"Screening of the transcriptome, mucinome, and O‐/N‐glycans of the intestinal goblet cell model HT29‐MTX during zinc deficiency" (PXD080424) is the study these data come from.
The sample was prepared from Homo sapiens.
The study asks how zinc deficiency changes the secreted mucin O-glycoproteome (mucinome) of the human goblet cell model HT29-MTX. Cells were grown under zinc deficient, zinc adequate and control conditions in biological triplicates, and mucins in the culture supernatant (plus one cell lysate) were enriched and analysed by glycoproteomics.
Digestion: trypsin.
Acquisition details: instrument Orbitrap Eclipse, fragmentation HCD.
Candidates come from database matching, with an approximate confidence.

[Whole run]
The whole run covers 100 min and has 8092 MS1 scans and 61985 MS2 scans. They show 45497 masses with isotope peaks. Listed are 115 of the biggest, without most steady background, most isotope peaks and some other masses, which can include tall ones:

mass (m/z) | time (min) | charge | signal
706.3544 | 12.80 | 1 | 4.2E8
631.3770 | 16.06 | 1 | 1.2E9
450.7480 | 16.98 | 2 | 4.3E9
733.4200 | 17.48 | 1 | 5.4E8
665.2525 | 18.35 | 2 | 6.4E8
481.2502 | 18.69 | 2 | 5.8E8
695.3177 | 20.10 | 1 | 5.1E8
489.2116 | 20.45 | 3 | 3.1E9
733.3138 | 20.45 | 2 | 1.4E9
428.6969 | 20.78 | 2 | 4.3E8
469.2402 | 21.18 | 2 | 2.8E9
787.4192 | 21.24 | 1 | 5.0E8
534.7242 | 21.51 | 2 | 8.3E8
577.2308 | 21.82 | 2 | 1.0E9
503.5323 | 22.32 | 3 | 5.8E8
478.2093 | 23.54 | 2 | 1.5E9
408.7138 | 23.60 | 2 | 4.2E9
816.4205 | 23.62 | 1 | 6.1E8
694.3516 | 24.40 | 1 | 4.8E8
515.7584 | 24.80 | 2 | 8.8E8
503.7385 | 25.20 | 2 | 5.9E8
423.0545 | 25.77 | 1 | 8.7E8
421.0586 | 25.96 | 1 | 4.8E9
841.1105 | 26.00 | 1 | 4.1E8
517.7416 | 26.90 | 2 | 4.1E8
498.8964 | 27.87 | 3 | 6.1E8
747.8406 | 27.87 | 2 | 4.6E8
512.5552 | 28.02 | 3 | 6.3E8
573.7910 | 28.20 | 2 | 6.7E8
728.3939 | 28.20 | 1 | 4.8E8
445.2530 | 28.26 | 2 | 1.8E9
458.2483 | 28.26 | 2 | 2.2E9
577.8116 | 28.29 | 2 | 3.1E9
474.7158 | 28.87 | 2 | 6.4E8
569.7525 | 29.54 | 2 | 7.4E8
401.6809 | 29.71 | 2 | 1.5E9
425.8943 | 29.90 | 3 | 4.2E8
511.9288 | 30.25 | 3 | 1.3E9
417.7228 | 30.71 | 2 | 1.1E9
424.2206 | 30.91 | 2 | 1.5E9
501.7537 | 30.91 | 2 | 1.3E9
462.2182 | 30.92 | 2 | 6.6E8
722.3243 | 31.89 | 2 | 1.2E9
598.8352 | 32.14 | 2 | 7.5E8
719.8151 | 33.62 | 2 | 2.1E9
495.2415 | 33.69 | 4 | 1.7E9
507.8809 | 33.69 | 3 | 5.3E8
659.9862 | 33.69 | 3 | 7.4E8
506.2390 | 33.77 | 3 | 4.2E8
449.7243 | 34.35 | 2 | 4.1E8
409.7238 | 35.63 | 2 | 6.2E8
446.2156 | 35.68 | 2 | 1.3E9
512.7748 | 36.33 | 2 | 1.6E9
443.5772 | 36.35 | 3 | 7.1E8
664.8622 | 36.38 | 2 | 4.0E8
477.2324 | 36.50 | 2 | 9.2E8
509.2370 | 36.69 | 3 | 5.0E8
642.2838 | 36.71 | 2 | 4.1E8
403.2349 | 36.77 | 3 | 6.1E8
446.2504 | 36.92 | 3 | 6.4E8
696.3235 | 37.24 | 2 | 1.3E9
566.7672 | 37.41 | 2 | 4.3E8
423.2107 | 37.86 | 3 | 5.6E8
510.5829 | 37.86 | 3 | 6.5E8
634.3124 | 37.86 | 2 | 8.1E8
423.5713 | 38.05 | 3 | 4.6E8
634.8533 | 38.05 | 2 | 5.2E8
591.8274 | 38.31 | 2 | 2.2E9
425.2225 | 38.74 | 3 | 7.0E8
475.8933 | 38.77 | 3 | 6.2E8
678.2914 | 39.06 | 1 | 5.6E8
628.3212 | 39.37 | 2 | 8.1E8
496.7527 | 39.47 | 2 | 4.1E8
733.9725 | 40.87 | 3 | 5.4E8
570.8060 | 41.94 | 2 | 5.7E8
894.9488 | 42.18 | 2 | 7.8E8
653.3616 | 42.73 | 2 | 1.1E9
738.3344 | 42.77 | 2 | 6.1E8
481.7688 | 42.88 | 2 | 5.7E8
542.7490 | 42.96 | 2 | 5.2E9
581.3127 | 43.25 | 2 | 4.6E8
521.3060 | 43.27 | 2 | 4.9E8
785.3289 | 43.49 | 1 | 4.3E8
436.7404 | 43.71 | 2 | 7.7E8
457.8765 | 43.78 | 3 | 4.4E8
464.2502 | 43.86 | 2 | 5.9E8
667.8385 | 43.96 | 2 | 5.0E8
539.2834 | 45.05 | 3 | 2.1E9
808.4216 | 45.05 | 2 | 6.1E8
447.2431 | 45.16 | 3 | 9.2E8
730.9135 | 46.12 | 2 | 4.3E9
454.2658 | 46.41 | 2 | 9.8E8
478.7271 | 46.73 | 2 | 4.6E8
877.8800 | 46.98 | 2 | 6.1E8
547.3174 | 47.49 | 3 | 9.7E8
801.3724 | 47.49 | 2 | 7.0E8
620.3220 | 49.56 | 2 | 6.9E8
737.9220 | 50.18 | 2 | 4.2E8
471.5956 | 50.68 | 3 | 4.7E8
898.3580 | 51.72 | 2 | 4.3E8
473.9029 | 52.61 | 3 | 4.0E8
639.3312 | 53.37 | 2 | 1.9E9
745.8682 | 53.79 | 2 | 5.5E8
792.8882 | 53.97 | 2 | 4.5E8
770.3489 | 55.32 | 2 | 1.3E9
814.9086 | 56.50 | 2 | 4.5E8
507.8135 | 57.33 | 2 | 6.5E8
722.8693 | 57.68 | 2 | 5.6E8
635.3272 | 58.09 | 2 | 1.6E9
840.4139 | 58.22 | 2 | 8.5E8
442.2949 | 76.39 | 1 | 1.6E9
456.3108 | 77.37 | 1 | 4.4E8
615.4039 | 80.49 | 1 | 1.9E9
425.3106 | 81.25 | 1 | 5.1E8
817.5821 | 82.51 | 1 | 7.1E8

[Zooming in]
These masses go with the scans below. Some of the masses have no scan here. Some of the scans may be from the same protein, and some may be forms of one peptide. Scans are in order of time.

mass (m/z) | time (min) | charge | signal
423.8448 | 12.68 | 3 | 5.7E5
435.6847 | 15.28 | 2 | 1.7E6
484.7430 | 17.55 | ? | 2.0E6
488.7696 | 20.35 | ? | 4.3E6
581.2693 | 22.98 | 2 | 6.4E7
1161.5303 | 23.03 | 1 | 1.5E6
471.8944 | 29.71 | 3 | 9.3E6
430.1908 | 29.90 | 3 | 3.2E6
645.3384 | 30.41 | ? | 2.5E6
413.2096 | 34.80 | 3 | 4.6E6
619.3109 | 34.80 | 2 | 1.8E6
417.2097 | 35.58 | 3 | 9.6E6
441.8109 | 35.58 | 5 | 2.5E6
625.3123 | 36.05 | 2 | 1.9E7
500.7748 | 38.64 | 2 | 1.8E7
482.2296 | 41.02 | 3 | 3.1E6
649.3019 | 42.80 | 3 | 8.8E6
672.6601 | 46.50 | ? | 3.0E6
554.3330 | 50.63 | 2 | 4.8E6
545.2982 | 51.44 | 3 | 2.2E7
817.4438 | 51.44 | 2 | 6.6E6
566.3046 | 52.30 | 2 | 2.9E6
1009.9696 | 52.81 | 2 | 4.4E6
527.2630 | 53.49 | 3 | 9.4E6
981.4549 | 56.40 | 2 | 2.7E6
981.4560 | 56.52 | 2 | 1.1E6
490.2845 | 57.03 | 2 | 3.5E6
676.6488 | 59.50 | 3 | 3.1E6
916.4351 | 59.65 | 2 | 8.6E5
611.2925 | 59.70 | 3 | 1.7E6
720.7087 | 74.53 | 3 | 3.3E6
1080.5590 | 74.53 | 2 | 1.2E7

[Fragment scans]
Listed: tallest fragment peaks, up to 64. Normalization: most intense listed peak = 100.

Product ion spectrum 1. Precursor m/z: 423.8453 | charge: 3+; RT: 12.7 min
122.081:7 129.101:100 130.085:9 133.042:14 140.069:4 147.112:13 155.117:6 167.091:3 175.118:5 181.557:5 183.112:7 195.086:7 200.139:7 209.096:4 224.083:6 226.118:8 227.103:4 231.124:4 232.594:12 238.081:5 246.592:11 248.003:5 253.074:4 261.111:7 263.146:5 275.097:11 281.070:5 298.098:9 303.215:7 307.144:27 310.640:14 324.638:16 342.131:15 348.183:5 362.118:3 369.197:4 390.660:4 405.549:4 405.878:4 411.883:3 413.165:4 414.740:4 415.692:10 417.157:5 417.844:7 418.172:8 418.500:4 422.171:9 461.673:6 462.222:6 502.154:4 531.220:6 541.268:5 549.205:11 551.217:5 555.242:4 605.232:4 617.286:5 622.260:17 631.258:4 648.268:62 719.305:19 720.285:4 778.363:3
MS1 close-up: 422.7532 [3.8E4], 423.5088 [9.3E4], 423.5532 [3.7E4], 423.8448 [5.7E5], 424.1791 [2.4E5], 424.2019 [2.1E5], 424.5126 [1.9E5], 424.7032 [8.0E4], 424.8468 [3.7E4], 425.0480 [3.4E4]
Peaks accounted for: 129.101 is y1-H2O | 648.268 is b6 | 622.260 is y5 | 324.638 is b6(2+) | 133.042 is a1 | 147.112 is y1 | 549.205 is b5 | 246.592 is b4(2+) | 130.085 is y1-NH3 | 298.098 is b2 | 418.172 is prec-NH3(3+) | 417.844 is prec-H2O(3+) | 461.673 is b8(2+) | 462.222 is y4 | 348.183 is y3 | 605.232 is y5-NH3 | 555.242 is y10(2+) | 778.363 is y7
Best candidate: C[+57.0215]HGHGVC[+57.0215]NSNK
How sure: 99%

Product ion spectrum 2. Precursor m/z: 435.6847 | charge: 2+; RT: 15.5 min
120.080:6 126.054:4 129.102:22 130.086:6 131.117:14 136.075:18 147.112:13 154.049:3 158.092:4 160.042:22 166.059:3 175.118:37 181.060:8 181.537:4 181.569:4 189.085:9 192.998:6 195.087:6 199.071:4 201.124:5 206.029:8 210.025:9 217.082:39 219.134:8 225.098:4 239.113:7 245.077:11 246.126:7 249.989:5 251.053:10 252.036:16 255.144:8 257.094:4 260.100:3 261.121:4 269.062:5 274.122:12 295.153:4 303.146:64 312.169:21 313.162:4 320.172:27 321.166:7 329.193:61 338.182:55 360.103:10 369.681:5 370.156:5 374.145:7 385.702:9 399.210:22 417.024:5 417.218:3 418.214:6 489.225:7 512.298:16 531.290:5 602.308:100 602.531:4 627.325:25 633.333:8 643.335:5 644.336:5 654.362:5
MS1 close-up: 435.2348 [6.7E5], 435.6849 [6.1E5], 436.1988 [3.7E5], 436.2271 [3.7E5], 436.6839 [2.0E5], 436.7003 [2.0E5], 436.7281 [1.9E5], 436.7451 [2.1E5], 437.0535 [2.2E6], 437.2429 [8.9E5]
Peaks accounted for: no ion series assigned
Best candidate: no confident match

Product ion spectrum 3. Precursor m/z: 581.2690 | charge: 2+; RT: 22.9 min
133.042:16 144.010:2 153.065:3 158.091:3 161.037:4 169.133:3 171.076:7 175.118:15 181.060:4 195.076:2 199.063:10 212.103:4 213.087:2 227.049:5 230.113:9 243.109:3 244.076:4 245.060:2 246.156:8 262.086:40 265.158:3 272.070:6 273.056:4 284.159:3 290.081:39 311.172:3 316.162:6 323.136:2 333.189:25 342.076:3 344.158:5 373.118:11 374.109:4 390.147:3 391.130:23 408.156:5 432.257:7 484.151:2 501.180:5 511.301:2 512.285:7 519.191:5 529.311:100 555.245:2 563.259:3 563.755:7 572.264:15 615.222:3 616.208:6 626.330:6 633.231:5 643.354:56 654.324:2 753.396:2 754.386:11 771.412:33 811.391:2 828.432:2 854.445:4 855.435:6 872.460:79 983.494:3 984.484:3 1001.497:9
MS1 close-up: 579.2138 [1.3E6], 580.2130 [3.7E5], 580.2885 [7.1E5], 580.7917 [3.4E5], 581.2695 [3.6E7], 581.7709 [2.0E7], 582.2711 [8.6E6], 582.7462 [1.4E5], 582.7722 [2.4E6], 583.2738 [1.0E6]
Peaks accounted for: 529.311 is y5 | 872.460 is y8 | 643.354 is y6 | 262.086 is a2 | 290.081 is b2 | 771.412 is y7 | 333.189 is y3 | 391.130 is b3 | 133.042 is a1 | 572.264 is prec-H2O(2+) | 175.118 is y1 | 373.118 is b3-H2O | 754.386 is y7-NH3 | 1001.497 is y9 | 230.113 is internal TQ | 246.156 is y2 | 432.257 is y4 | 512.285 is y5-NH3 | 626.330 is y6-NH3 | 272.070 is b2-H2O | 616.208 is b5-NH3 | 316.162 is y3-NH3 | 855.435 is y8-NH3 | 501.180 is b4-H2O | 519.191 is b4 | 633.231 is b5 | 344.158 is internal TQN | 212.103 is internal NP | 854.445 is y8-H2O | 983.494 is y9-H2O | 615.222 is b5-H2O | 984.484 is y9-NH3 | 158.091 is y1-NH3 | 284.159 is internal PVS | 311.172 is internal NPV | 265.158 is y5(2+) | 243.109 is internal QN | 511.301 is y5-H2O | 753.396 is y7-H2O
Best candidate: C[+57.0215]ETQNPVSAR
How sure: 99%

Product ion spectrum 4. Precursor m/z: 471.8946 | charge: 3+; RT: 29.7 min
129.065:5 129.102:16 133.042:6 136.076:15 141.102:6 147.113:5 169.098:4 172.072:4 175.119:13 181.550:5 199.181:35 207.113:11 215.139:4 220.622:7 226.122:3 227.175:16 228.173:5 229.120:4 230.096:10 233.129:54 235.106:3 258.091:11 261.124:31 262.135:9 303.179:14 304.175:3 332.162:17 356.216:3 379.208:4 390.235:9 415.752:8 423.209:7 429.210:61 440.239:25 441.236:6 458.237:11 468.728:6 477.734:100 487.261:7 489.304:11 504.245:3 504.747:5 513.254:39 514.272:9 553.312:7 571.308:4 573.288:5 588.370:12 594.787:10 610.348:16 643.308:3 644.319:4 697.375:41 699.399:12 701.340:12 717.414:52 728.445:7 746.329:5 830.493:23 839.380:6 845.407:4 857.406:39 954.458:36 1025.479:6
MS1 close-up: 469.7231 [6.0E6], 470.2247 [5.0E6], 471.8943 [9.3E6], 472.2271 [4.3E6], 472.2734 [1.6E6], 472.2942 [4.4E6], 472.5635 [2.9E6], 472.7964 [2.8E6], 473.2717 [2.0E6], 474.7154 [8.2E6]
Peaks accounted for: 477.734 is y8(2+) | 429.210 is y7(2+) | 233.129 is internal PY-CO | 697.375 is y6 | 513.254 is y9(2+) | 857.406 is y7 | 954.458 is y8 | 261.124 is internal PY | 440.239 is y3 | 332.162 is internal APY | 610.348 is y5 | 136.076 is imm. Y | 303.179 is y2 | 175.119 is y1 | 207.113 is internal YA-CO | 258.091 is internal PC[+57.0215] | 594.787 is y10(2+) | 230.096 is internal PC[+57.0215]-CO | 220.622 is y3(2+) | 553.312 is y4 | 423.209 is y3-NH3 | 839.380 is y7-H2O | 468.728 is y8-H2O(2+) | 141.102 is internal AP-CO | 133.042 is imm. C(cam) | 1025.479 is y9 | 129.065 is b2 | 504.747 is y9-NH3(2+) | 379.208 is internal IHQ | 169.098 is internal AP | 643.308 is y11(2+) | 504.245 is y9-H2O(2+) | 226.122 is b3 | 235.106 is internal YA
Best candidate: GAPYAPC[+57.0215]SGIHQR
How sure: 99%
Looks chimeric with: ILEVVKDK [z=2] - 147.113 is y1 | 227.175 is b2 | 356.216 is b3 | 390.235 is y3 | 489.304 is y4 | 588.370 is y5 | 717.414 is y6

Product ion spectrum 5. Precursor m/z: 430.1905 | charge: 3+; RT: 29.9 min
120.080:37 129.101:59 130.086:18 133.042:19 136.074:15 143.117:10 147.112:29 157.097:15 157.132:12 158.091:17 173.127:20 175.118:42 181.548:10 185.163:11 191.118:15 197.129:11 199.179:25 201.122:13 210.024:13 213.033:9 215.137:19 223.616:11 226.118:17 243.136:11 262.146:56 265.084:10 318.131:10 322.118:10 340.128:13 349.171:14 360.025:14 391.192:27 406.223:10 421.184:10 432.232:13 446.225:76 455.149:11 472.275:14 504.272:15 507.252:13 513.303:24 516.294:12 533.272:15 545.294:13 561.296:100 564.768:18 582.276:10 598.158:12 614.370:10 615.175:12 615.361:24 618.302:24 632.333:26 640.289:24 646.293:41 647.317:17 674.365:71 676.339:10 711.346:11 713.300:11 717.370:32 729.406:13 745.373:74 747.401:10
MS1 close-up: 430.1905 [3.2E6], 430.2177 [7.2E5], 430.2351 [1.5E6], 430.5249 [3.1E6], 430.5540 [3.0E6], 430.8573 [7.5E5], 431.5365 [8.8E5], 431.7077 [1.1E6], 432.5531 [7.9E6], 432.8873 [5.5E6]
Peaks accounted for: 561.296 is y5 | 262.146 is y2 | 175.118 is y1 | 391.192 is y3 | 133.042 is a1 | 564.768 is y10(2+) | 158.091 is y1-NH3 | 504.272 is y4 | 507.252 is y9(2+) | 615.175 is b5 | 455.149 is internal DSDH | 406.223 is y7(2+)
Best candidate: C[+57.0215]DSDHLGLESR
How sure: 99%

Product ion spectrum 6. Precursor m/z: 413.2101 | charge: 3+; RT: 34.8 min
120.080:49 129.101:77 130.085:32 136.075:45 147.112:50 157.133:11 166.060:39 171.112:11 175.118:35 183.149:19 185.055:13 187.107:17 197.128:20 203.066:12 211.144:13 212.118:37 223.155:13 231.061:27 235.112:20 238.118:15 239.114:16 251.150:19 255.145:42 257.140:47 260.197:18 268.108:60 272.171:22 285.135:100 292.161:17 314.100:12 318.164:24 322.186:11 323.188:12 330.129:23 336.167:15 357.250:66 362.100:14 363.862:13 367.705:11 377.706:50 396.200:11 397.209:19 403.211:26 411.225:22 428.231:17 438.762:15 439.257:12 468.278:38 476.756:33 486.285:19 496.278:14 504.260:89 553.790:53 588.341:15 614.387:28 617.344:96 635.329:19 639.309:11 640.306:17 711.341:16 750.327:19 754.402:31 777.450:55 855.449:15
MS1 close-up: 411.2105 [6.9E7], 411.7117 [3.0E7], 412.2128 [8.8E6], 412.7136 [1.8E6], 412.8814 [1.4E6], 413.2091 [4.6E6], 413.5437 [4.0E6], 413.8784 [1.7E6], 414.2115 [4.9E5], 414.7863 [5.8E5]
Peaks accounted for: 129.101 is y1-H2O | 357.250 is y3 | 777.450 is y6 | 553.790 is y9(2+) | 147.112 is y1 | 136.075 is imm. Y | 468.278 is y4-H2O | 130.085 is y1-NH3 | 614.387 is y5 | 330.129 is internal DDV | 486.285 is y4 | 260.197 is y2 | 438.762 is y7(2+) | 496.278 is y8(2+) | 362.100 is b3
Best candidate: MDDVYKEPLK
How sure: 99%

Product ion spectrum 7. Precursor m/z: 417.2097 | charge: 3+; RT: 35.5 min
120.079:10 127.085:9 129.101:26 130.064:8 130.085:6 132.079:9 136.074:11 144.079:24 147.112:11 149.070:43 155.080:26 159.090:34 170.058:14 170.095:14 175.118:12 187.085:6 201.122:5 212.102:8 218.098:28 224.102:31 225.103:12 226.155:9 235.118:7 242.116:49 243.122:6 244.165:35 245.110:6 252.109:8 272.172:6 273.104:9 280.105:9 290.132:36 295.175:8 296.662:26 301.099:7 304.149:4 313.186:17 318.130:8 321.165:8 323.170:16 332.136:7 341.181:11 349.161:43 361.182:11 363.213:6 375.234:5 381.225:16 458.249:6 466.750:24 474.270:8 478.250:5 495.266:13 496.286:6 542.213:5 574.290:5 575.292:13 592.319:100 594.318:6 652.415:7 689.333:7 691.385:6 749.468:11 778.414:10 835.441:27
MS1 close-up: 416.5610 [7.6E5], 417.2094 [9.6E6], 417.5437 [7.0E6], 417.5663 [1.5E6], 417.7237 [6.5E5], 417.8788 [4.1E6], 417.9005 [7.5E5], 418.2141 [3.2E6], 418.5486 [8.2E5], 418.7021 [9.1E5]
Peaks accounted for: 592.319 is y5 | 349.161 is internal PNH | 290.132 is a2 | 244.165 is y2 | 159.090 is imm. W | 835.441 is y8 | 296.662 is y5(2+) | 129.101 is y1-H2O | 466.750 is y9(2+) | 381.225 is y3 | 575.292 is y5-NH3 | 495.266 is y4 | 341.181 is internal PGSV | 147.112 is y1 | 778.414 is y7 | 226.155 is y2-H2O | 318.130 is b2 | 691.385 is y6 | 130.085 is y1-NH3 | 363.213 is y3-H2O
Best candidate: WMPGSVPNHPK
How sure: 99%

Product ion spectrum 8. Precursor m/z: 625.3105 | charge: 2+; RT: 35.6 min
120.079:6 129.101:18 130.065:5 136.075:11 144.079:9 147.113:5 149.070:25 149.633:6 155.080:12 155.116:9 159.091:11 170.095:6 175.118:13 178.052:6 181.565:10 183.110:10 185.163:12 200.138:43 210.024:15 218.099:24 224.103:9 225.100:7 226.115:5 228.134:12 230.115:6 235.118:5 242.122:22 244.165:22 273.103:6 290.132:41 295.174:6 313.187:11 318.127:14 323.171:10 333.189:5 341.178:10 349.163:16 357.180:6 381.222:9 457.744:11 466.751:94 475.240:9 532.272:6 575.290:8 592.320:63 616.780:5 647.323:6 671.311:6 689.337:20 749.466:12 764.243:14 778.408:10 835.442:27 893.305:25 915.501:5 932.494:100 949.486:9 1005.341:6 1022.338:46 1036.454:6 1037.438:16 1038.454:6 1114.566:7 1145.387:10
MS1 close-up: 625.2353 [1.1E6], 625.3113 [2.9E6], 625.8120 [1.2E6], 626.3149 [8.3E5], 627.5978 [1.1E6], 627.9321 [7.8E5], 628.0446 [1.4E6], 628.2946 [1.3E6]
Same neutral mass as scan 7, at another charge and at about the same time. Shared peaks include that scan's b2, y1, y2, y3, y5, y8 and y9(2+).
Peaks accounted for: 932.494 is y9 | 466.751 is y9(2+) | 592.320 is y5 | 290.132 is a2 | 835.442 is y8 | 244.165 is y2 | 129.101 is y1-H2O | 349.163 is internal PNH | 318.127 is b2 | 155.080 is internal PG | 159.091 is imm. W | 457.744 is y9-H2O(2+) | 381.222 is y3 | 575.290 is y5-NH3 | 532.272 is y10(2+) | 235.118 is internal HP | 147.113 is y1
Best candidate: WMPGSVPNHPK
How sure: 99%

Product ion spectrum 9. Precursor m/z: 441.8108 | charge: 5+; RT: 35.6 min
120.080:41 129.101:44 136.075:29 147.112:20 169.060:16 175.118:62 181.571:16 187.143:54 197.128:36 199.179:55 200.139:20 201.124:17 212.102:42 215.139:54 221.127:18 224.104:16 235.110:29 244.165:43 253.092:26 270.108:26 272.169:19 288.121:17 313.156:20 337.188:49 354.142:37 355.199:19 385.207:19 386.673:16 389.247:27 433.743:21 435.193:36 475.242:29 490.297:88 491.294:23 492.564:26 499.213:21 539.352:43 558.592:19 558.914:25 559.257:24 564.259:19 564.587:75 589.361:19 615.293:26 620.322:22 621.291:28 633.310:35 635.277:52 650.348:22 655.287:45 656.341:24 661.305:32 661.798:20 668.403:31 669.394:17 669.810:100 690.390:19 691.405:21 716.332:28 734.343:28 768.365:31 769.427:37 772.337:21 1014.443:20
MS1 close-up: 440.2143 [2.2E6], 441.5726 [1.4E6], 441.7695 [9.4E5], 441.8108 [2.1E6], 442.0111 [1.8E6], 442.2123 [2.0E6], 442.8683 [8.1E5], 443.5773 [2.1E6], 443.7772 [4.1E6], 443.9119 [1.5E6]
Peaks accounted for: 669.810 is y10(2+) | 564.587 is y13(3+) | 175.118 is y1 | 635.277 is y4 | 354.142 is internal TDH | 661.305 is y10-NH3(2+) | 136.075 is imm. Y | 475.242 is y3 | 621.291 is y9(2+) | 270.108 is b3-H2O | 492.564 is y11(3+) | 499.213 is y7-NH3(2+) | 772.337 is y5 | 1014.443 is y7 | 564.259 is y8(2+) | 288.121 is b3 | 386.673 is y5(2+) | 169.060 is b2-H2O
Best candidate: EGTLITDHPNIQNHC[+57.0215]HYR
How sure: 99%

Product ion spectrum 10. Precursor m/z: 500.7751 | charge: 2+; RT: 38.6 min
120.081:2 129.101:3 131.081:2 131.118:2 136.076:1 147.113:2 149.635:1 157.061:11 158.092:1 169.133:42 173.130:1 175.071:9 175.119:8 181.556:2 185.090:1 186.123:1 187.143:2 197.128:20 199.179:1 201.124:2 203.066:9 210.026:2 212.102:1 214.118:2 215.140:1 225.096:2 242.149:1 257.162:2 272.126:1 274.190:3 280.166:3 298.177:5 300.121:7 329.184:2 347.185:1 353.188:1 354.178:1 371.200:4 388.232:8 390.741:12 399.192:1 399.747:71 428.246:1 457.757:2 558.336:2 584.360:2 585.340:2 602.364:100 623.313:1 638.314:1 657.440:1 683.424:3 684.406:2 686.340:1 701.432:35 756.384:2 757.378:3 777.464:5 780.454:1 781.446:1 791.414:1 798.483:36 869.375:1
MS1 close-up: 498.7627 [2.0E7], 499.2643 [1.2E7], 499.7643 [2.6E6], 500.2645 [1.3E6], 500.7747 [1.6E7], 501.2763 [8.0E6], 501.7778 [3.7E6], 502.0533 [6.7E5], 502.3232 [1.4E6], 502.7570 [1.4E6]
Peaks accounted for: 602.364 is y5 | 399.747 is y7(2+) | 169.133 is internal PV-CO | 798.483 is y7 | 701.432 is y6 | 197.128 is internal PV | 390.741 is y7-H2O(2+) | 203.066 is b2 | 175.071 is a2 | 175.119 is y1 | 388.232 is y3 | 300.121 is b3 | 298.177 is internal PVT | 371.200 is y3-NH3 | 274.190 is y2 | 280.166 is internal PVT-H2O | 683.424 is y6-H2O | 201.124 is internal VT | 329.184 is internal TLN | 585.340 is y5-NH3 | 257.162 is y2-NH3 | 584.360 is y5-H2O | 684.406 is y6-NH3 | 187.143 is internal TL-CO | 214.118 is internal NV | 215.140 is internal TL | 186.123 is internal NV-CO | 781.446 is y7-NH3 | 173.130 is internal VT-CO | 158.092 is y1-NH3 | 399.192 is b4 | 272.126 is a3
Best candidate: SDPVTLNVR
How sure: 99%

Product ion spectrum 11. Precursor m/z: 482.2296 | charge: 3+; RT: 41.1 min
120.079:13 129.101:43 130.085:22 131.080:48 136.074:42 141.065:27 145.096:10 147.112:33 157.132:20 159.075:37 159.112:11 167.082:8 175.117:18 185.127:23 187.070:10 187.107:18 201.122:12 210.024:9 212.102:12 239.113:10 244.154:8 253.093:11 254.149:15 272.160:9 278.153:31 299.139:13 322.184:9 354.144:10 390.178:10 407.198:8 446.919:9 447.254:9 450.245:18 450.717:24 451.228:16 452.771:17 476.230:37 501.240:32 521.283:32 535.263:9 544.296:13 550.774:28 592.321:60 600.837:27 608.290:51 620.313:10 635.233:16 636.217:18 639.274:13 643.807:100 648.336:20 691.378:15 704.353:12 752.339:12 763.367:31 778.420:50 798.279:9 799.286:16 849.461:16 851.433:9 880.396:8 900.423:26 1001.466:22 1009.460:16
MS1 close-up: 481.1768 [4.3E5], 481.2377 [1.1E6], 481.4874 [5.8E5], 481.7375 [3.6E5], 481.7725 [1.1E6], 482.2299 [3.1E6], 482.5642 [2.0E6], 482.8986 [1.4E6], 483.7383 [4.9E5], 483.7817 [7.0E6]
Peaks accounted for: 643.807 is y11(2+) | 608.290 is y10(2+) | 131.080 is a2 | 129.101 is y1-H2O | 476.230 is prec-H2O(3+) | 159.075 is b2 | 147.112 is y1 | 501.240 is y8(2+) | 278.153 is y2 | 763.367 is y6 | 550.774 is y9(2+) | 141.065 is b2-H2O | 900.423 is y7 | 450.717 is y7(2+) | 1001.466 is y8 | 130.085 is y1-NH3 | 648.336 is y5 | 212.102 is b3-H2O | 201.122 is internal VT | 253.093 is internal HD | 187.070 is internal AD | 354.144 is internal THD | 239.113 is internal TH | 535.263 is y4 | 407.198 is y3
Best candidate: GTADVTHDLQEMK
How sure: 99%

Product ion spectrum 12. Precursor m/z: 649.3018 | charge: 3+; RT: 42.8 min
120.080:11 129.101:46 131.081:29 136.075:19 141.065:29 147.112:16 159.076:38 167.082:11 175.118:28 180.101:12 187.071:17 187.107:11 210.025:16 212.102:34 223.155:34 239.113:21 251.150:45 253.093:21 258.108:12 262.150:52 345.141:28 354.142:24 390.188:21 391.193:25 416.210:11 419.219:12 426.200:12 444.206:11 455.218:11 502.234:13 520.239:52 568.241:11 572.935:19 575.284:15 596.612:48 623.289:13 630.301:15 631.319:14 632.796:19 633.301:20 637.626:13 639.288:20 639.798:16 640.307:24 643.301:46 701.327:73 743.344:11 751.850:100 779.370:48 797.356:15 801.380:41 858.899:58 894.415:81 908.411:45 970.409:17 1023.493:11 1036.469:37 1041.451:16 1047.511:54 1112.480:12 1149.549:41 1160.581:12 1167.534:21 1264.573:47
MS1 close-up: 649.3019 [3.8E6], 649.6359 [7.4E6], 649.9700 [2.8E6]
Relative to scan 11, this peptide measures about 501.22 Da heavier. The peaks in common include that scan's b2. Moved by the same mass: that scan's y2 to 779.370 (y6 here), y3 to 908.411 (y7 here), y4 to 1036.469 (y8 here), y5 to 1149.549 (y9 here), y6 to 1264.573 (y10 here).
Peaks accounted for: 751.850 is y12(2+) | 894.415 is y15(2+) | 701.327 is y11(2+) | 858.899 is y14(2+) | 520.239 is y4 | 262.150 is y2 | 596.612 is y15(3+) | 779.370 is y6 | 1264.573 is y10 | 643.301 is prec-H2O(3+) | 908.411 is y7 | 801.380 is y13(2+) | 1149.549 is y9 | 159.076 is b2 | 1036.469 is y8 | 212.102 is b3-H2O | 131.081 is a2 | 141.065 is b2-H2O | 175.118 is y1 | 345.141 is b4 | 391.193 is y3 | 354.142 is internal THD | 239.113 is internal TH | 1167.534 is b11 | 390.188 is y6(2+) | 253.093 is internal HD | 633.301 is y10(2+)+i | 632.796 is y10(2+) | 572.935 is y14(3+) | 187.071 is internal AD | 575.284 is y9(2+) | 797.356 is b8 | 502.234 is y4-H2O | 258.108 is internal QE | 426.200 is b5-H2O | 444.206 is b5 | 743.344 is y12-NH3(2+) | 416.210 is a5
Best candidate: GTADVTHDLQEMKEESR
How sure: 99%

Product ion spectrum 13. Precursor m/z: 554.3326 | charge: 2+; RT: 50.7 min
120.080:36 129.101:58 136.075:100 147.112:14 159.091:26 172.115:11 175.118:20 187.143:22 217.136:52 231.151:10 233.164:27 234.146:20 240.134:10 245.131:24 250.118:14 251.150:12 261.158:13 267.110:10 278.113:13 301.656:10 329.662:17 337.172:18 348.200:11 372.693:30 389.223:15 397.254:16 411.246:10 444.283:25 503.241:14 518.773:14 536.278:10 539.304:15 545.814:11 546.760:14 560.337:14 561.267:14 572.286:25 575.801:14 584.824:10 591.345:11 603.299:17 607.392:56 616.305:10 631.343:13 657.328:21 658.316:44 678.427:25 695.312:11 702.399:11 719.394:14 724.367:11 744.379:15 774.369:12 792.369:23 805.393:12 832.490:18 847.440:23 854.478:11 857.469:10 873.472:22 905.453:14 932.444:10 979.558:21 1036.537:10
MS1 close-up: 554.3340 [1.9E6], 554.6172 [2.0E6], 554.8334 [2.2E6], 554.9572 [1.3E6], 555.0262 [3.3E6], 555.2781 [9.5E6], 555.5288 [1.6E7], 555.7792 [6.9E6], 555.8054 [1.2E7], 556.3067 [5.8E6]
Peaks accounted for: 129.101 is y1-H2O | 120.080 is imm. F | 444.283 is y4 | 979.558 is y8 | 234.146 is y2 | 832.490 is y7 | 147.112 is y1 | 545.814 is prec-NH3(2+) | 591.345 is y5
Best candidate: KFIQFPLSK
How sure: 90%

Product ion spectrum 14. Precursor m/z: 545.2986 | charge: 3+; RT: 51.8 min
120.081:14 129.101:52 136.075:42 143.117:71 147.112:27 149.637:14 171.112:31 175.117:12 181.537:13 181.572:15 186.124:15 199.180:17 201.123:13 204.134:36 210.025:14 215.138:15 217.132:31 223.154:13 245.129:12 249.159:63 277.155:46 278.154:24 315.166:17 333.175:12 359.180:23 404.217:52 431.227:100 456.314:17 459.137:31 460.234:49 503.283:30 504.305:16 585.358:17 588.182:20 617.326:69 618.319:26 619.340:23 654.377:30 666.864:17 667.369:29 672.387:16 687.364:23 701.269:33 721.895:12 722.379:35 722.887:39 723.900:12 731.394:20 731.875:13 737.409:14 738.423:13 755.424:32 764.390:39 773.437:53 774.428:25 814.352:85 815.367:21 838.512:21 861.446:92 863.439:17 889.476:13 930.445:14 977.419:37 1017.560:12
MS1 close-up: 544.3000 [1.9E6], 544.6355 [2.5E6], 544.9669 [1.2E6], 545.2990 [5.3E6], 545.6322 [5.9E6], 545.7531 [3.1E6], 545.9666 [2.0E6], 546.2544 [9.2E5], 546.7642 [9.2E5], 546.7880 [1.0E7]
Peaks accounted for: 431.227 is y8(2+) | 861.446 is y8 | 617.326 is y6 | 773.437 is b7 | 129.101 is y1-H2O | 404.217 is y4 | 764.390 is y7 | 204.134 is y2 | 755.424 is b7-H2O | 654.377 is b6-H2O | 503.283 is y5 | 147.112 is y1 | 456.314 is b4 | 315.166 is y3-H2O | 585.358 is b5 | 672.387 is b6 | 186.124 is y2-H2O | 120.081 is imm. F | 1017.560 is b9 | 333.175 is y3
Best candidate: KLTIESTPFNVAEGK
How sure: 99%

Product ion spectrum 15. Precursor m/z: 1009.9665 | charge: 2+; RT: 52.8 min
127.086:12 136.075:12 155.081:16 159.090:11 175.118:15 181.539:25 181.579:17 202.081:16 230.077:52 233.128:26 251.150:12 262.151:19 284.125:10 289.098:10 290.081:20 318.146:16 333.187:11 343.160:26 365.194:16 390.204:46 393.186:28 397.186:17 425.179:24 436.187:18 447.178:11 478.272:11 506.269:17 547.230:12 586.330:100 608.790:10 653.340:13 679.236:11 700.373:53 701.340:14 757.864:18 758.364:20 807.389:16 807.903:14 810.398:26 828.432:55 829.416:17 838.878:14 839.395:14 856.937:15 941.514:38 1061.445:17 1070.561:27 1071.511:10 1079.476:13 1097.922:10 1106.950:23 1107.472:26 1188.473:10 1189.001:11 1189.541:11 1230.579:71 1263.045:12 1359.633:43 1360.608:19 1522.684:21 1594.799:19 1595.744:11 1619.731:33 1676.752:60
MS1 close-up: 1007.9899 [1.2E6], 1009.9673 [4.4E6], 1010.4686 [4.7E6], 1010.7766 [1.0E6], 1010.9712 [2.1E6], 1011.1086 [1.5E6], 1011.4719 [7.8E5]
Peaks accounted for: 586.330 is y6 | 1230.579 is y11 | 1676.752 is y15 | 828.432 is y8 | 700.373 is y7 | 230.077 is b2 | 390.204 is y4 | 1359.633 is y12 | 941.514 is y9 | 1619.731 is y14 | 1070.561 is y10 | 343.160 is b3 | 1522.684 is y13 | 290.081 is internal EC[+57.0215] | 262.151 is y2 | 202.081 is a2 | 318.146 is internal GPY | 155.081 is internal GP | 175.118 is y1 | 838.878 is y15(2+) | 127.086 is internal GP-CO | 136.075 is imm. Y | 679.236 is internal PYEC[+57.0215]E | 333.187 is y3
Best candidate: NDIGPYEC[+57.0215]EIQNPVGASR
How sure: 99%
Looks chimeric with: SPAHLFYPGETWSDAGNHC[+57.0215]VTHQC[+57.0215]EK [z=3] - 393.186 is b4 | 436.187 is y3 | 506.269 is b5 | 653.340 is b6 | 1061.445 is y8

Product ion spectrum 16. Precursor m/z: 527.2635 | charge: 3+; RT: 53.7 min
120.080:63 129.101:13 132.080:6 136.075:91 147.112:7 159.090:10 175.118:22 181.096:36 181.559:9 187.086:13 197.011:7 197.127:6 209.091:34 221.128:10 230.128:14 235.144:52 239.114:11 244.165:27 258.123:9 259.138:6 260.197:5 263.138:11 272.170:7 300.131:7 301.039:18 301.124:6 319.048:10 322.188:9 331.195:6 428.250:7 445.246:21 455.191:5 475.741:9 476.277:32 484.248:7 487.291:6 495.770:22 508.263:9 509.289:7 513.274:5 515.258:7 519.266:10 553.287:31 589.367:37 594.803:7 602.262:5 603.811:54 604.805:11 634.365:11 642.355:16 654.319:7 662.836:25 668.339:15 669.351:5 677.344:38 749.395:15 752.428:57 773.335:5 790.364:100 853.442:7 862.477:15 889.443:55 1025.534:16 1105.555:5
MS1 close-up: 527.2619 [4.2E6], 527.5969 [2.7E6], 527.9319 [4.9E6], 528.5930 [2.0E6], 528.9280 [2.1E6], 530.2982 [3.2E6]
Peaks accounted for: 136.075 is imm. Y | 120.080 is imm. F | 752.428 is y6 | 603.811 is y10(2+) | 677.344 is y11(2+) | 589.367 is y5 | 209.091 is b2-H2O | 476.277 is y4 | 553.287 is y9(2+) | 495.770 is y8(2+) | 175.118 is y1 | 445.246 is y7(2+) | 668.339 is y11-H2O(2+) | 230.128 is y4-NH3(2+) | 239.114 is internal TH | 594.803 is y10-H2O(2+) | 515.258 is internal THYL | 484.248 is y12(3+) | 259.138 is y2-NH3 | 1105.555 is y9
Best candidate: EPFTDTHYLSLTR
How sure: 99%

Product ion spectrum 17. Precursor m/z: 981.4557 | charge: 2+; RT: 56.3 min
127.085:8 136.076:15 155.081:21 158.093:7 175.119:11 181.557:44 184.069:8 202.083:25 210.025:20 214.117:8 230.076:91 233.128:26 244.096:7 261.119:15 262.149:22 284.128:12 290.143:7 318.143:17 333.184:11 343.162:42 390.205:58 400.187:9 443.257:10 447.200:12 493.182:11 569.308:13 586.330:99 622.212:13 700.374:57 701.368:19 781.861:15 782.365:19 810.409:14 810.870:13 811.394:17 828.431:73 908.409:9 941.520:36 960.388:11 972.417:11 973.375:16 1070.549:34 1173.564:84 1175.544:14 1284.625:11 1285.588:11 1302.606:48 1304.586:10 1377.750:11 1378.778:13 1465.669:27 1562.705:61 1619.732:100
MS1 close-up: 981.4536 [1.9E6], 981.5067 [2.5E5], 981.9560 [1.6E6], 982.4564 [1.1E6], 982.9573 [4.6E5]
Compared with scan 15, this peptide measures about 57.02 Da lighter. Shared peaks include that scan's y2, y3, y4, y6, y7, y8, y9 and y10. Moved by the same mass: that scan's y11 to 1173.564, y12 to 1302.606, y13 to 1465.669, y14 to 1562.705, y15 to 1619.732.
Peaks accounted for: 1619.732 is y15 | 586.330 is y6 | 230.076 is b2 | 1173.564 is y11 | 828.431 is y8 | 1562.705 is y14 | 390.205 is y4 | 700.374 is y7 | 1302.606 is y12 | 343.162 is b3 | 941.520 is y9 | 1070.549 is y10 | 1465.669 is y13 | 202.083 is a2 | 262.149 is y2 | 155.081 is internal GP | 782.365 is y14(2+)+i | 318.143 is internal GPY | 811.394 is y8-NH3 | 781.861 is y14(2+) | 136.076 is imm. Y | 810.409 is y8-H2O | 622.212 is internal PYECE | 569.308 is y6-NH3 | 1284.625 is y12-H2O | 175.119 is y1 | 1285.588 is y12-NH3 | 333.184 is y3 | 400.187 is b4 | 127.085 is internal GP-CO | 158.093 is y1-NH3
Best candidate: NDIGPYECEIQNPVGASR
How sure: 99%

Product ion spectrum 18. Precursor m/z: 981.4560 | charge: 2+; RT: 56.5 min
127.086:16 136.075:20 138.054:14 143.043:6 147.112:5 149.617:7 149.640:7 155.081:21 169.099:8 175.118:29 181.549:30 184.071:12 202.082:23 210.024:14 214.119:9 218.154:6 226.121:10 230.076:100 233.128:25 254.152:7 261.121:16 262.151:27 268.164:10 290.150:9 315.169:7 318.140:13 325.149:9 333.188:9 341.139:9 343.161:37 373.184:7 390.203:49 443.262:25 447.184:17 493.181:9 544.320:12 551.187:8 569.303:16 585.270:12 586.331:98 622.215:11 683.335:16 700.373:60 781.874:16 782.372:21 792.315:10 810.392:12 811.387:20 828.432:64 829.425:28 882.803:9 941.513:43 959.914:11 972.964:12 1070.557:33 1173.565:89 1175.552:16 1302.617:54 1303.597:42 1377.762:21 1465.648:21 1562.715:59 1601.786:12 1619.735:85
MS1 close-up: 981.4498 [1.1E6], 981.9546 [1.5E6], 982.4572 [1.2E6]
Same precursor as scan 17 and at about the same time. Shared peaks include that scan's y8, y9, y10, y11, y12, y14, y14(2+) and y15.
Peaks accounted for: 230.076 is b2 | 586.331 is y6 | 1173.565 is y11 | 1619.735 is y15 | 828.432 is y8 | 700.373 is y7 | 1562.715 is y14 | 1302.617 is y12 | 390.203 is y4 | 941.513 is y9 | 343.161 is b3 | 1070.557 is y10 | 175.118 is y1 | 262.151 is y2 | 233.128 is internal PY-CO | 202.082 is a2 | 155.081 is internal GP | 782.372 is y14(2+)+i | 136.075 is imm. Y | 447.184 is internal GPYE | 127.086 is internal GP-CO | 781.874 is y14(2+) | 569.303 is y6-NH3 | 261.121 is internal PY | 622.215 is internal PYECE | 268.164 is internal IGP | 333.188 is y3 | 325.149 is b3-H2O | 373.184 is y4-NH3 | 254.152 is internal PVG | 315.169 is a3
Best candidate: NDIGPYECEIQNPVGASR
How sure: 99%

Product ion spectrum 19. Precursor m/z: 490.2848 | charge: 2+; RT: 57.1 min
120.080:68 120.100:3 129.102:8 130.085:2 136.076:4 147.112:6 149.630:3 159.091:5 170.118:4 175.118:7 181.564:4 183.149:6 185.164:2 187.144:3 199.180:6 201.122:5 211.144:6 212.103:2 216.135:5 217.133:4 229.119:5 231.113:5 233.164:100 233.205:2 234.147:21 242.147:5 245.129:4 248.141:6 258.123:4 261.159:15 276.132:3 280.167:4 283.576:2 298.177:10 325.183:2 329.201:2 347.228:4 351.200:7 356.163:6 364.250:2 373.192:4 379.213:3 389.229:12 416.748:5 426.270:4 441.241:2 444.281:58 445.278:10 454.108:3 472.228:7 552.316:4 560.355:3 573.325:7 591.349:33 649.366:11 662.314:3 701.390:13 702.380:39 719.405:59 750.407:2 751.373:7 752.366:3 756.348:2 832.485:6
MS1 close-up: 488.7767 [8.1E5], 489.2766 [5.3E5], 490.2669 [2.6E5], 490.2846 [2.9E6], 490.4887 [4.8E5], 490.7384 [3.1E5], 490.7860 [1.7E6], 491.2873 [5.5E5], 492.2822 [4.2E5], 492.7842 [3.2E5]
Relative to scan 13, the neutral mass is about 128.10 Da lighter. The peaks in common include that scan's y1, y2, y4, y5 and y7.
Peaks accounted for: 233.164 is a2 | 120.080 is imm. F | 719.405 is y6 | 444.281 is y4 | 702.380 is y6-NH3 | 591.349 is y5 | 234.147 is y2 | 261.159 is b2 | 701.390 is y6-H2O | 298.177 is internal PLS | 129.102 is y1-H2O | 351.200 is y6-H2O(2+) | 183.149 is internal PL-CO | 832.485 is y7 | 147.112 is y1 | 248.141 is internal QF-CO | 211.144 is internal PL | 201.122 is internal LS | 216.135 is y2-H2O | 416.748 is y7(2+) | 242.147 is internal IQ | 347.228 is y3 | 426.270 is y4-H2O | 245.129 is internal FP | 217.133 is internal FP-CO | 276.132 is internal QF | 130.085 is y1-NH3
Best candidate: FIQFPLSK
How sure: 99%

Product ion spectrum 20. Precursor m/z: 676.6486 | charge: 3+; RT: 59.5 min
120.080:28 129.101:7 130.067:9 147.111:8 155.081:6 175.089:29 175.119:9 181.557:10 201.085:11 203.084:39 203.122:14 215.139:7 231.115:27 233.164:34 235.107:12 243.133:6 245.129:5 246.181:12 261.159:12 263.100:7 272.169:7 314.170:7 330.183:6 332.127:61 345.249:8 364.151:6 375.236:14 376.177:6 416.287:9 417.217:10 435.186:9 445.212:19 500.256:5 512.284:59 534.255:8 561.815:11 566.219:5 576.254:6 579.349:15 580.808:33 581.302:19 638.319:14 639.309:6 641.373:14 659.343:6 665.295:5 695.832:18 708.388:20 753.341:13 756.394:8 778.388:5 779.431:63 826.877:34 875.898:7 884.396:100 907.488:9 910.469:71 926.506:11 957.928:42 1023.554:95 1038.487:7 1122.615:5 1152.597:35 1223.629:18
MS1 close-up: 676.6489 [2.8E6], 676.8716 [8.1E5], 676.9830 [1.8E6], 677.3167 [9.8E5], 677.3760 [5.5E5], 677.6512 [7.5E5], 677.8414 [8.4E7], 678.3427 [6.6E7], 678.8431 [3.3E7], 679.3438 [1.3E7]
Peaks accounted for: 884.396 is y15(2+) | 957.928 is y16(2+) | 233.164 is a2 | 826.877 is y14(2+) | 580.808 is y10(2+) | 120.080 is imm. F | 695.832 is y12(2+) | 638.319 is y11(2+) | 375.236 is y3 | 753.341 is y13(2+) | 261.159 is b2 | 175.119 is y1 | 245.129 is y2-NH3
Best candidate: IFDFDDDGTLNREDLSR
How sure: 99%

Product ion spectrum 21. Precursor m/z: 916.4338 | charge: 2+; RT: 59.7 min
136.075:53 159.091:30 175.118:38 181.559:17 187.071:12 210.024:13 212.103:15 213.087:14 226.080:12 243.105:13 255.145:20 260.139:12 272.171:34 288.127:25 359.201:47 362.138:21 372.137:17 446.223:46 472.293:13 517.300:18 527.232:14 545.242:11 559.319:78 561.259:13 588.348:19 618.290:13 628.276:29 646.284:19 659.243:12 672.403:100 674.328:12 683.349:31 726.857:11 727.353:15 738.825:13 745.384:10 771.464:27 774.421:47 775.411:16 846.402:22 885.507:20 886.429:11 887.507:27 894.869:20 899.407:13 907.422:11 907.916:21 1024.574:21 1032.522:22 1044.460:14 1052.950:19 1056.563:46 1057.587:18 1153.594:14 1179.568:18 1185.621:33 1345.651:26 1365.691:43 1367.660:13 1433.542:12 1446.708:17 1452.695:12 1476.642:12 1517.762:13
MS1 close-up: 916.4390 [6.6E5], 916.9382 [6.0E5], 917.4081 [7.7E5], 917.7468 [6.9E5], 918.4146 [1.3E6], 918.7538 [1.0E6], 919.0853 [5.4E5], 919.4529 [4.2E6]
Peaks accounted for: 136.075 is imm. Y | 774.421 is y6 | 1365.691 is y11 | 175.118 is y1 | 683.349 is y11(2+) | 159.091 is imm. W | 887.507 is y7 | 1024.574 is y8 | 907.916 is prec-NH3(2+) | 362.138 is b3-H2O | 588.348 is y5 | 517.300 is y4 | 727.353 is y12(2+)+i | 1153.594 is y9 | 1452.695 is y12 | 674.328 is y11-H2O(2+) | 726.857 is y12(2+) | 907.422 is prec-H2O(2+)
Best candidate: DTYSPDEHLWATLQR
How sure: 99%

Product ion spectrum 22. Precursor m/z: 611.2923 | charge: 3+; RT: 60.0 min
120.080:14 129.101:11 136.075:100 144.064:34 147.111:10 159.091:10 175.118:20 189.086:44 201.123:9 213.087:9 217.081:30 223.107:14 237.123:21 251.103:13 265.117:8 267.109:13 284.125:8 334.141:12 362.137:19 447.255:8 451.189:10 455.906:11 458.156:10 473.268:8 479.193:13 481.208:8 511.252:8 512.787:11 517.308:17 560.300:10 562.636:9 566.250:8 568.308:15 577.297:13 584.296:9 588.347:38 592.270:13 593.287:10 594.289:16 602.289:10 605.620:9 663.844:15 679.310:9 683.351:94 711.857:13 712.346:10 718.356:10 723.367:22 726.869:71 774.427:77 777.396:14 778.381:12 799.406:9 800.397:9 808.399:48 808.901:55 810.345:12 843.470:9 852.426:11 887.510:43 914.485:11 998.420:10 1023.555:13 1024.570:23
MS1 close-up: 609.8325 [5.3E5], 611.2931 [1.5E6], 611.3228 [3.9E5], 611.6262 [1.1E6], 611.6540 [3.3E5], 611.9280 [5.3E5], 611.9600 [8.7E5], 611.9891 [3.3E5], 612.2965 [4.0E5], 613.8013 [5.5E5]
The same neutral mass as scan 21, at another charge and at about the same time. The peaks in common include that scan's y1, y4, y5, y6, y7, y8, y11(2+) and y12(2+).
Peaks accounted for: 136.075 is imm. Y | 683.351 is y11(2+) | 774.427 is y6 | 726.869 is y12(2+) | 808.901 is y13(2+)+i | 808.399 is y13(2+) | 189.086 is a2 | 887.510 is y7 | 588.347 is y5 | 217.081 is b2 | 1024.570 is y8 | 237.123 is internal TY-CO | 175.118 is y1 | 362.137 is b3-H2O | 517.308 is y4 | 568.308 is y9-H2O(2+) | 223.107 is internal YS-CO | 592.270 is internal PDEHL | 267.109 is internal EH | 251.103 is internal YS | 512.787 is y8(2+) | 718.356 is y12-NH3(2+) | 159.091 is imm. W | 213.087 is internal PD | 605.620 is prec-NH3(3+) | 265.117 is internal TY
Best candidate: DTYSPDEHLWATLQR
How sure: 99%

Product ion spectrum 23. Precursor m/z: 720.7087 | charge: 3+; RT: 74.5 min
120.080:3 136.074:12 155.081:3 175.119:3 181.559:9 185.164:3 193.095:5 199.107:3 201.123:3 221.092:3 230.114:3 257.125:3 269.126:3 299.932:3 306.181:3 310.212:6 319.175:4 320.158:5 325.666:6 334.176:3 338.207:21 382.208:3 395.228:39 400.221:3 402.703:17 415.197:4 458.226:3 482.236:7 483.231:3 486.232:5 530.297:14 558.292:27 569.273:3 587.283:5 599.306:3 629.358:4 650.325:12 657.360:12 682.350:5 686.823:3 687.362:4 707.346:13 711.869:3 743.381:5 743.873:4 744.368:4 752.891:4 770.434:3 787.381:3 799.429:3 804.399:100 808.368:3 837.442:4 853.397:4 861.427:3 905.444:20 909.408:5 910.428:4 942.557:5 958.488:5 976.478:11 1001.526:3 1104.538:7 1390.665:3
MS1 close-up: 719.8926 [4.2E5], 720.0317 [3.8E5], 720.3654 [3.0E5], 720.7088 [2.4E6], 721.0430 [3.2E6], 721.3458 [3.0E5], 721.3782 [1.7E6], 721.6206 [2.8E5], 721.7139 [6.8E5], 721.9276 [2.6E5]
Peaks accounted for: 804.399 is y8 | 395.228 is b4 | 558.292 is b5 | 338.207 is b3 | 905.444 is y9 | 402.703 is y8(2+) | 530.297 is a5 | 707.346 is y7 | 650.325 is y6 | 136.074 is imm. Y | 657.360 is b6 | 976.478 is y10 | 482.236 is y4 | 1104.538 is y11 | 310.212 is a3 | 325.666 is y6(2+) | 743.381 is y15-H2O(2+) | 486.232 is internal PGPAY | 193.095 is internal GY-CO | 320.158 is internal GYV | 744.368 is y15-NH3(2+)+i | 319.175 is y3 | 743.873 is y15-NH3(2+) | 257.125 is internal QQ | 221.092 is internal GY | 175.119 is y1 | 230.114 is internal TQ | 400.221 is internal IGTQ | 199.107 is internal TP | 155.081 is internal PG | 1390.665 is y14 | 334.176 is internal IGY
Best candidate: [-17.0265]-QIIGYVIGTQQATPGPAYSGR
How sure: 99%

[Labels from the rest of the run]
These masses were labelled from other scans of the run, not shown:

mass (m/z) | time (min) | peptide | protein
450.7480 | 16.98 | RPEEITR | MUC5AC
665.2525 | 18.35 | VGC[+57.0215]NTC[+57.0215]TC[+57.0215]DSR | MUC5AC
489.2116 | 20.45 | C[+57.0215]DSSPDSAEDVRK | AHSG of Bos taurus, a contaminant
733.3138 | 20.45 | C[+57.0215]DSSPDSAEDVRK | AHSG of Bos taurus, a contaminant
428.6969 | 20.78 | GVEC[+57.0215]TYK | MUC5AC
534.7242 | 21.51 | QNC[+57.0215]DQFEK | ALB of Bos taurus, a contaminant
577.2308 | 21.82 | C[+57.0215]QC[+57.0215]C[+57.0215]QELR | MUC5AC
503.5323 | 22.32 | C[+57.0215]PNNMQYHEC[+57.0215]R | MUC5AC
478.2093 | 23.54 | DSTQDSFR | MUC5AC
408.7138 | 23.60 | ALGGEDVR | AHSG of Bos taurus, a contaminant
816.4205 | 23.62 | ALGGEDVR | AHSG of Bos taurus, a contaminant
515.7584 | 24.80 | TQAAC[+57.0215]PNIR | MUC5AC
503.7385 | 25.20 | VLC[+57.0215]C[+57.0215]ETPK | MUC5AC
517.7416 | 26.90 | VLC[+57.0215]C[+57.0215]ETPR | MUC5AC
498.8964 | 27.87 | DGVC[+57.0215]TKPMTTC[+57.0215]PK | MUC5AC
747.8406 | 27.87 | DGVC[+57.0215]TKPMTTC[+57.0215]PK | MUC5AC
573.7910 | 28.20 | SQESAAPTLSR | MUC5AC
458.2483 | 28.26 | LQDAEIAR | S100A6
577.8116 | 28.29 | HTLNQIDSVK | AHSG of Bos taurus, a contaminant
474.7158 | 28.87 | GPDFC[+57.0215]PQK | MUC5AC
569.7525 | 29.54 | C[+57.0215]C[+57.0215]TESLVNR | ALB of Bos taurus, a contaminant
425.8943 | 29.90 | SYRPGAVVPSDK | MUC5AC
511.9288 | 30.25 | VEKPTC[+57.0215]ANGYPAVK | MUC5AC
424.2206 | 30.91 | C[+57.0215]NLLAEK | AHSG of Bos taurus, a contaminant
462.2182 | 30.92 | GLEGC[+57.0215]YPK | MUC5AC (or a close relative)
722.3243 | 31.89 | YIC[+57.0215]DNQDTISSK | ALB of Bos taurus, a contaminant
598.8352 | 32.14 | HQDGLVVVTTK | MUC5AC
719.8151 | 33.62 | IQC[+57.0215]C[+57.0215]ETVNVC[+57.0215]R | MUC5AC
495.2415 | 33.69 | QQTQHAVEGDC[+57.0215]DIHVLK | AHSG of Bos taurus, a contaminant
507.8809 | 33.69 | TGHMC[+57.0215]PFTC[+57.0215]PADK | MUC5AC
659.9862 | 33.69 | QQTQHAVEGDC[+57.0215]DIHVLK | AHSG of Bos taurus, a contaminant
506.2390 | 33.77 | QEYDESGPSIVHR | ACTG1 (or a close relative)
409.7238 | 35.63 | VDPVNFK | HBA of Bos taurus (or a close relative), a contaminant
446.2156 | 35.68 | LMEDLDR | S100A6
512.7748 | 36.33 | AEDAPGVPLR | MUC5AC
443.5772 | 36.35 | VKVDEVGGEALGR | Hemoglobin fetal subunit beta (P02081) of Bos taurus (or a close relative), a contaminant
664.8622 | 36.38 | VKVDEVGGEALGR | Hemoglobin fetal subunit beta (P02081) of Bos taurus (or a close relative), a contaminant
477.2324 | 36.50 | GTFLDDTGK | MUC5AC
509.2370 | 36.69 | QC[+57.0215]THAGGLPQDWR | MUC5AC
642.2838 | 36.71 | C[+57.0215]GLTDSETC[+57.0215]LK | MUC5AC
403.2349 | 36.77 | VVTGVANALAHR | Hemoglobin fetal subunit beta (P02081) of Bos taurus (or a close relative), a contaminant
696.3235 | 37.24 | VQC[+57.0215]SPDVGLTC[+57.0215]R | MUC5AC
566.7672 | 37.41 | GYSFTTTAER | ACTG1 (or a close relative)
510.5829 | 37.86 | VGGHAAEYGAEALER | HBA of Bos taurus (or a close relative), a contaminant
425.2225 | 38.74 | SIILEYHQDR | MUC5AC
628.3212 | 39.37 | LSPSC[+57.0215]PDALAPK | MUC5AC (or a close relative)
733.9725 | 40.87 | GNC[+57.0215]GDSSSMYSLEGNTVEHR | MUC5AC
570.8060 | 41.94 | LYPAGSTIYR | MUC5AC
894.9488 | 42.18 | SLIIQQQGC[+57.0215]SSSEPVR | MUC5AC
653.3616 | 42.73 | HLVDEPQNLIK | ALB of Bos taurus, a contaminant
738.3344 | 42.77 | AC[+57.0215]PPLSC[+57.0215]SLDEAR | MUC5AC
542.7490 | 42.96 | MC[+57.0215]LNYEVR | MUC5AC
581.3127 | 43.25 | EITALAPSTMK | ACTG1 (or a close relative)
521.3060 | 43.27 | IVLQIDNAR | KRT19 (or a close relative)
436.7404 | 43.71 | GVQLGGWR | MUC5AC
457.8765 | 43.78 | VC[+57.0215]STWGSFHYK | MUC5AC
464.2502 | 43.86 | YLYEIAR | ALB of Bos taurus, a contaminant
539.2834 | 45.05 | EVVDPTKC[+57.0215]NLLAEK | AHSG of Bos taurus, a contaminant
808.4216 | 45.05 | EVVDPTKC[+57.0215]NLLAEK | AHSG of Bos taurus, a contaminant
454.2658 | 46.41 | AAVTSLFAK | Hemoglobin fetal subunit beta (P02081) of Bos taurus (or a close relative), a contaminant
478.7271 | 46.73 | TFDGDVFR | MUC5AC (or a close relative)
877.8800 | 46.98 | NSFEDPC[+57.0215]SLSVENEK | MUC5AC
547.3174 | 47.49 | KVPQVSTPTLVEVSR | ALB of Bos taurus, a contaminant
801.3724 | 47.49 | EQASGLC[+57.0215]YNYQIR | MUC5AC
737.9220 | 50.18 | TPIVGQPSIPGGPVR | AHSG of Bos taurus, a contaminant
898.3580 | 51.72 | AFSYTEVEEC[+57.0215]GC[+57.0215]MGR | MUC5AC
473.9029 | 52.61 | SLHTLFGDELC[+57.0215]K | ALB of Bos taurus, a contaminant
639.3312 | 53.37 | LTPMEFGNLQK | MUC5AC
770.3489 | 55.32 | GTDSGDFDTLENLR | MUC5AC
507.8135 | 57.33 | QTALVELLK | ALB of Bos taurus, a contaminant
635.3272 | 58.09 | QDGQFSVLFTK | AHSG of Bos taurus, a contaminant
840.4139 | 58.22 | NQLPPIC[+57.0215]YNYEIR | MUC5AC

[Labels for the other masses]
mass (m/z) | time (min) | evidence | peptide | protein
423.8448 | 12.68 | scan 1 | C[+57.0215]HGHGVC[+57.0215]NSNK | ADAM9
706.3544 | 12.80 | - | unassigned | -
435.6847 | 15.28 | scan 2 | unassigned | -
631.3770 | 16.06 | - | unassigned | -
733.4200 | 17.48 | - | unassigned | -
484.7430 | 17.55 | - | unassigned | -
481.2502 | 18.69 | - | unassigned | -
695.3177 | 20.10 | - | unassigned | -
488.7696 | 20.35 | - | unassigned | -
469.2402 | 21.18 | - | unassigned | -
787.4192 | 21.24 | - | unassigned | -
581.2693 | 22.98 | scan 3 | C[+57.0215]ETQNPVSAR | CEACAM5
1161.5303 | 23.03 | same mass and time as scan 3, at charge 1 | C[+57.0215]ETQNPVSAR | CEACAM5
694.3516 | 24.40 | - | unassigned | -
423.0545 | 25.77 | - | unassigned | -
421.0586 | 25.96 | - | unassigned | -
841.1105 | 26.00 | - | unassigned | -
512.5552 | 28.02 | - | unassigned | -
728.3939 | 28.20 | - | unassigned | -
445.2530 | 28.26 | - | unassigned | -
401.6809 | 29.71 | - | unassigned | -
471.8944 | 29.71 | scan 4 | GAPYAPC[+57.0215]SGIHQR | GCNT3
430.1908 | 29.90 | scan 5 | C[+57.0215]DSDHLGLESR | GCNT3
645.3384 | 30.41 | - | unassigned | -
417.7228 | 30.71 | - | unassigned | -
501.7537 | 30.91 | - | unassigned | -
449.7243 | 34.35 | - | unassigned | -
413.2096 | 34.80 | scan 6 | MDDVYKEPLK | ADAM9
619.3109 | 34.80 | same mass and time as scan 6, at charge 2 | MDDVYKEPLK | ADAM9
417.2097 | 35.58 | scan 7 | WMPGSVPNHPK | GCNT3
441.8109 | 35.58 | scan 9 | EGTLITDHPNIQNHC[+57.0215]HYR | ADAM9
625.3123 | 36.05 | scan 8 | WMPGSVPNHPK | GCNT3
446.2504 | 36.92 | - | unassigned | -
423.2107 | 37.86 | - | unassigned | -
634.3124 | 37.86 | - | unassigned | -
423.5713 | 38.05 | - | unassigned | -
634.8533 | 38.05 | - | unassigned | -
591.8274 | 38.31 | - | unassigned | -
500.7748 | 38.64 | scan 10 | SDPVTLNVR | CEACAM7
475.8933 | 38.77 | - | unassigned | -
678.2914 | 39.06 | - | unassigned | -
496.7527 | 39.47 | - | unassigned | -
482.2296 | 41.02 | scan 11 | GTADVTHDLQEMK | SLC2A1
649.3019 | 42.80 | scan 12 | GTADVTHDLQEMKEESR | SLC2A1
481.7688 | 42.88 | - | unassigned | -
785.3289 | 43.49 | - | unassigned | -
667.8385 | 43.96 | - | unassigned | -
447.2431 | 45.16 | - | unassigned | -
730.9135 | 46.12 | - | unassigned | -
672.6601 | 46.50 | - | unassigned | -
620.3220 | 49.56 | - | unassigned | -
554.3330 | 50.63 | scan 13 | KFIQFPLSK | GCNT3
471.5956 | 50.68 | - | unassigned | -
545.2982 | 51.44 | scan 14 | KLTIESTPFNVAEGK | CEACAM5 (or a close relative)
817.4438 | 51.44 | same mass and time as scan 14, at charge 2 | KLTIESTPFNVAEGK | CEACAM5 (or a close relative)
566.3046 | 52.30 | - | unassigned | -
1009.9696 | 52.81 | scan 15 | NDIGPYEC[+57.0215]EIQNPVGASR | CEACAM7
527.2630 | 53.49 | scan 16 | EPFTDTHYLSLTR | GCNT3
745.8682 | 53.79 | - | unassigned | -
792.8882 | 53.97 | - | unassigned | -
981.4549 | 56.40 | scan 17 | NDIGPYECEIQNPVGASR | CEACAM7
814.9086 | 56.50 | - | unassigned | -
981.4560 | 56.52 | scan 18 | NDIGPYECEIQNPVGASR | CEACAM7
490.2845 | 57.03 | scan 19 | FIQFPLSK | GCNT3
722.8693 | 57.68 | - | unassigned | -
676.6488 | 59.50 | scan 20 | IFDFDDDGTLNREDLSR | CIB1
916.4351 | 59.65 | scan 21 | DTYSPDEHLWATLQR | GCNT3
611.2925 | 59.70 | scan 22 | DTYSPDEHLWATLQR | GCNT3
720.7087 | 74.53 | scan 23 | [-17.0265]-QIIGYVIGTQQATPGPAYSGR | CEACAM5
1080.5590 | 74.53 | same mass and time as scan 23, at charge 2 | [-17.0265]-QIIGYVIGTQQATPGPAYSGR | CEACAM5
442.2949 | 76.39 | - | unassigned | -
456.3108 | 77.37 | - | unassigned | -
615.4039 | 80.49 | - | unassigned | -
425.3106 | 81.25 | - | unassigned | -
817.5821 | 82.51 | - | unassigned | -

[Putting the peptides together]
- Scans 1, 6 and 9: 3 peptides of Disintegrin and metalloproteinase domain-containing protein 9 (ADAM9, Q13443). These scans cover residues 100-117, 165-174 and 650-660 of its 819 residues.
- Scans 3, 14 and 23: 3 peptides of Cell adhesion molecule CEACAM5 (CEACAM5, P06731). These scans cover residues 35-49, 78-98 and 215-224 of its 702 residues. 1 of the peptides could also come from a close relative.
- Scans 4, 5, 7, 8, 13, 16, 19, 21 and 22: 7 peptides of Beta-1,3-galactosyl-O-glycosyl-glycoprotein beta-1,6-N-acetylglucosaminyltransferase 3 (GCNT3, O95395). These scans cover residues 35-45, 96-108, 118-126, 324-338, 341-351 and 376-388 of its 438 residues.
- Scans 10, 15, 17 and 18: 2 peptides of Cell adhesion molecule CEACAM7 (CEACAM7, Q14002). These scans cover residues 209-235 of its 265 residues.
- Scans 11 and 12: 2 peptides of Solute carrier family 2, facilitated glucose transporter member 1 (SLC2A1, P11166). These scans cover residues 233-249 of its 492 residues.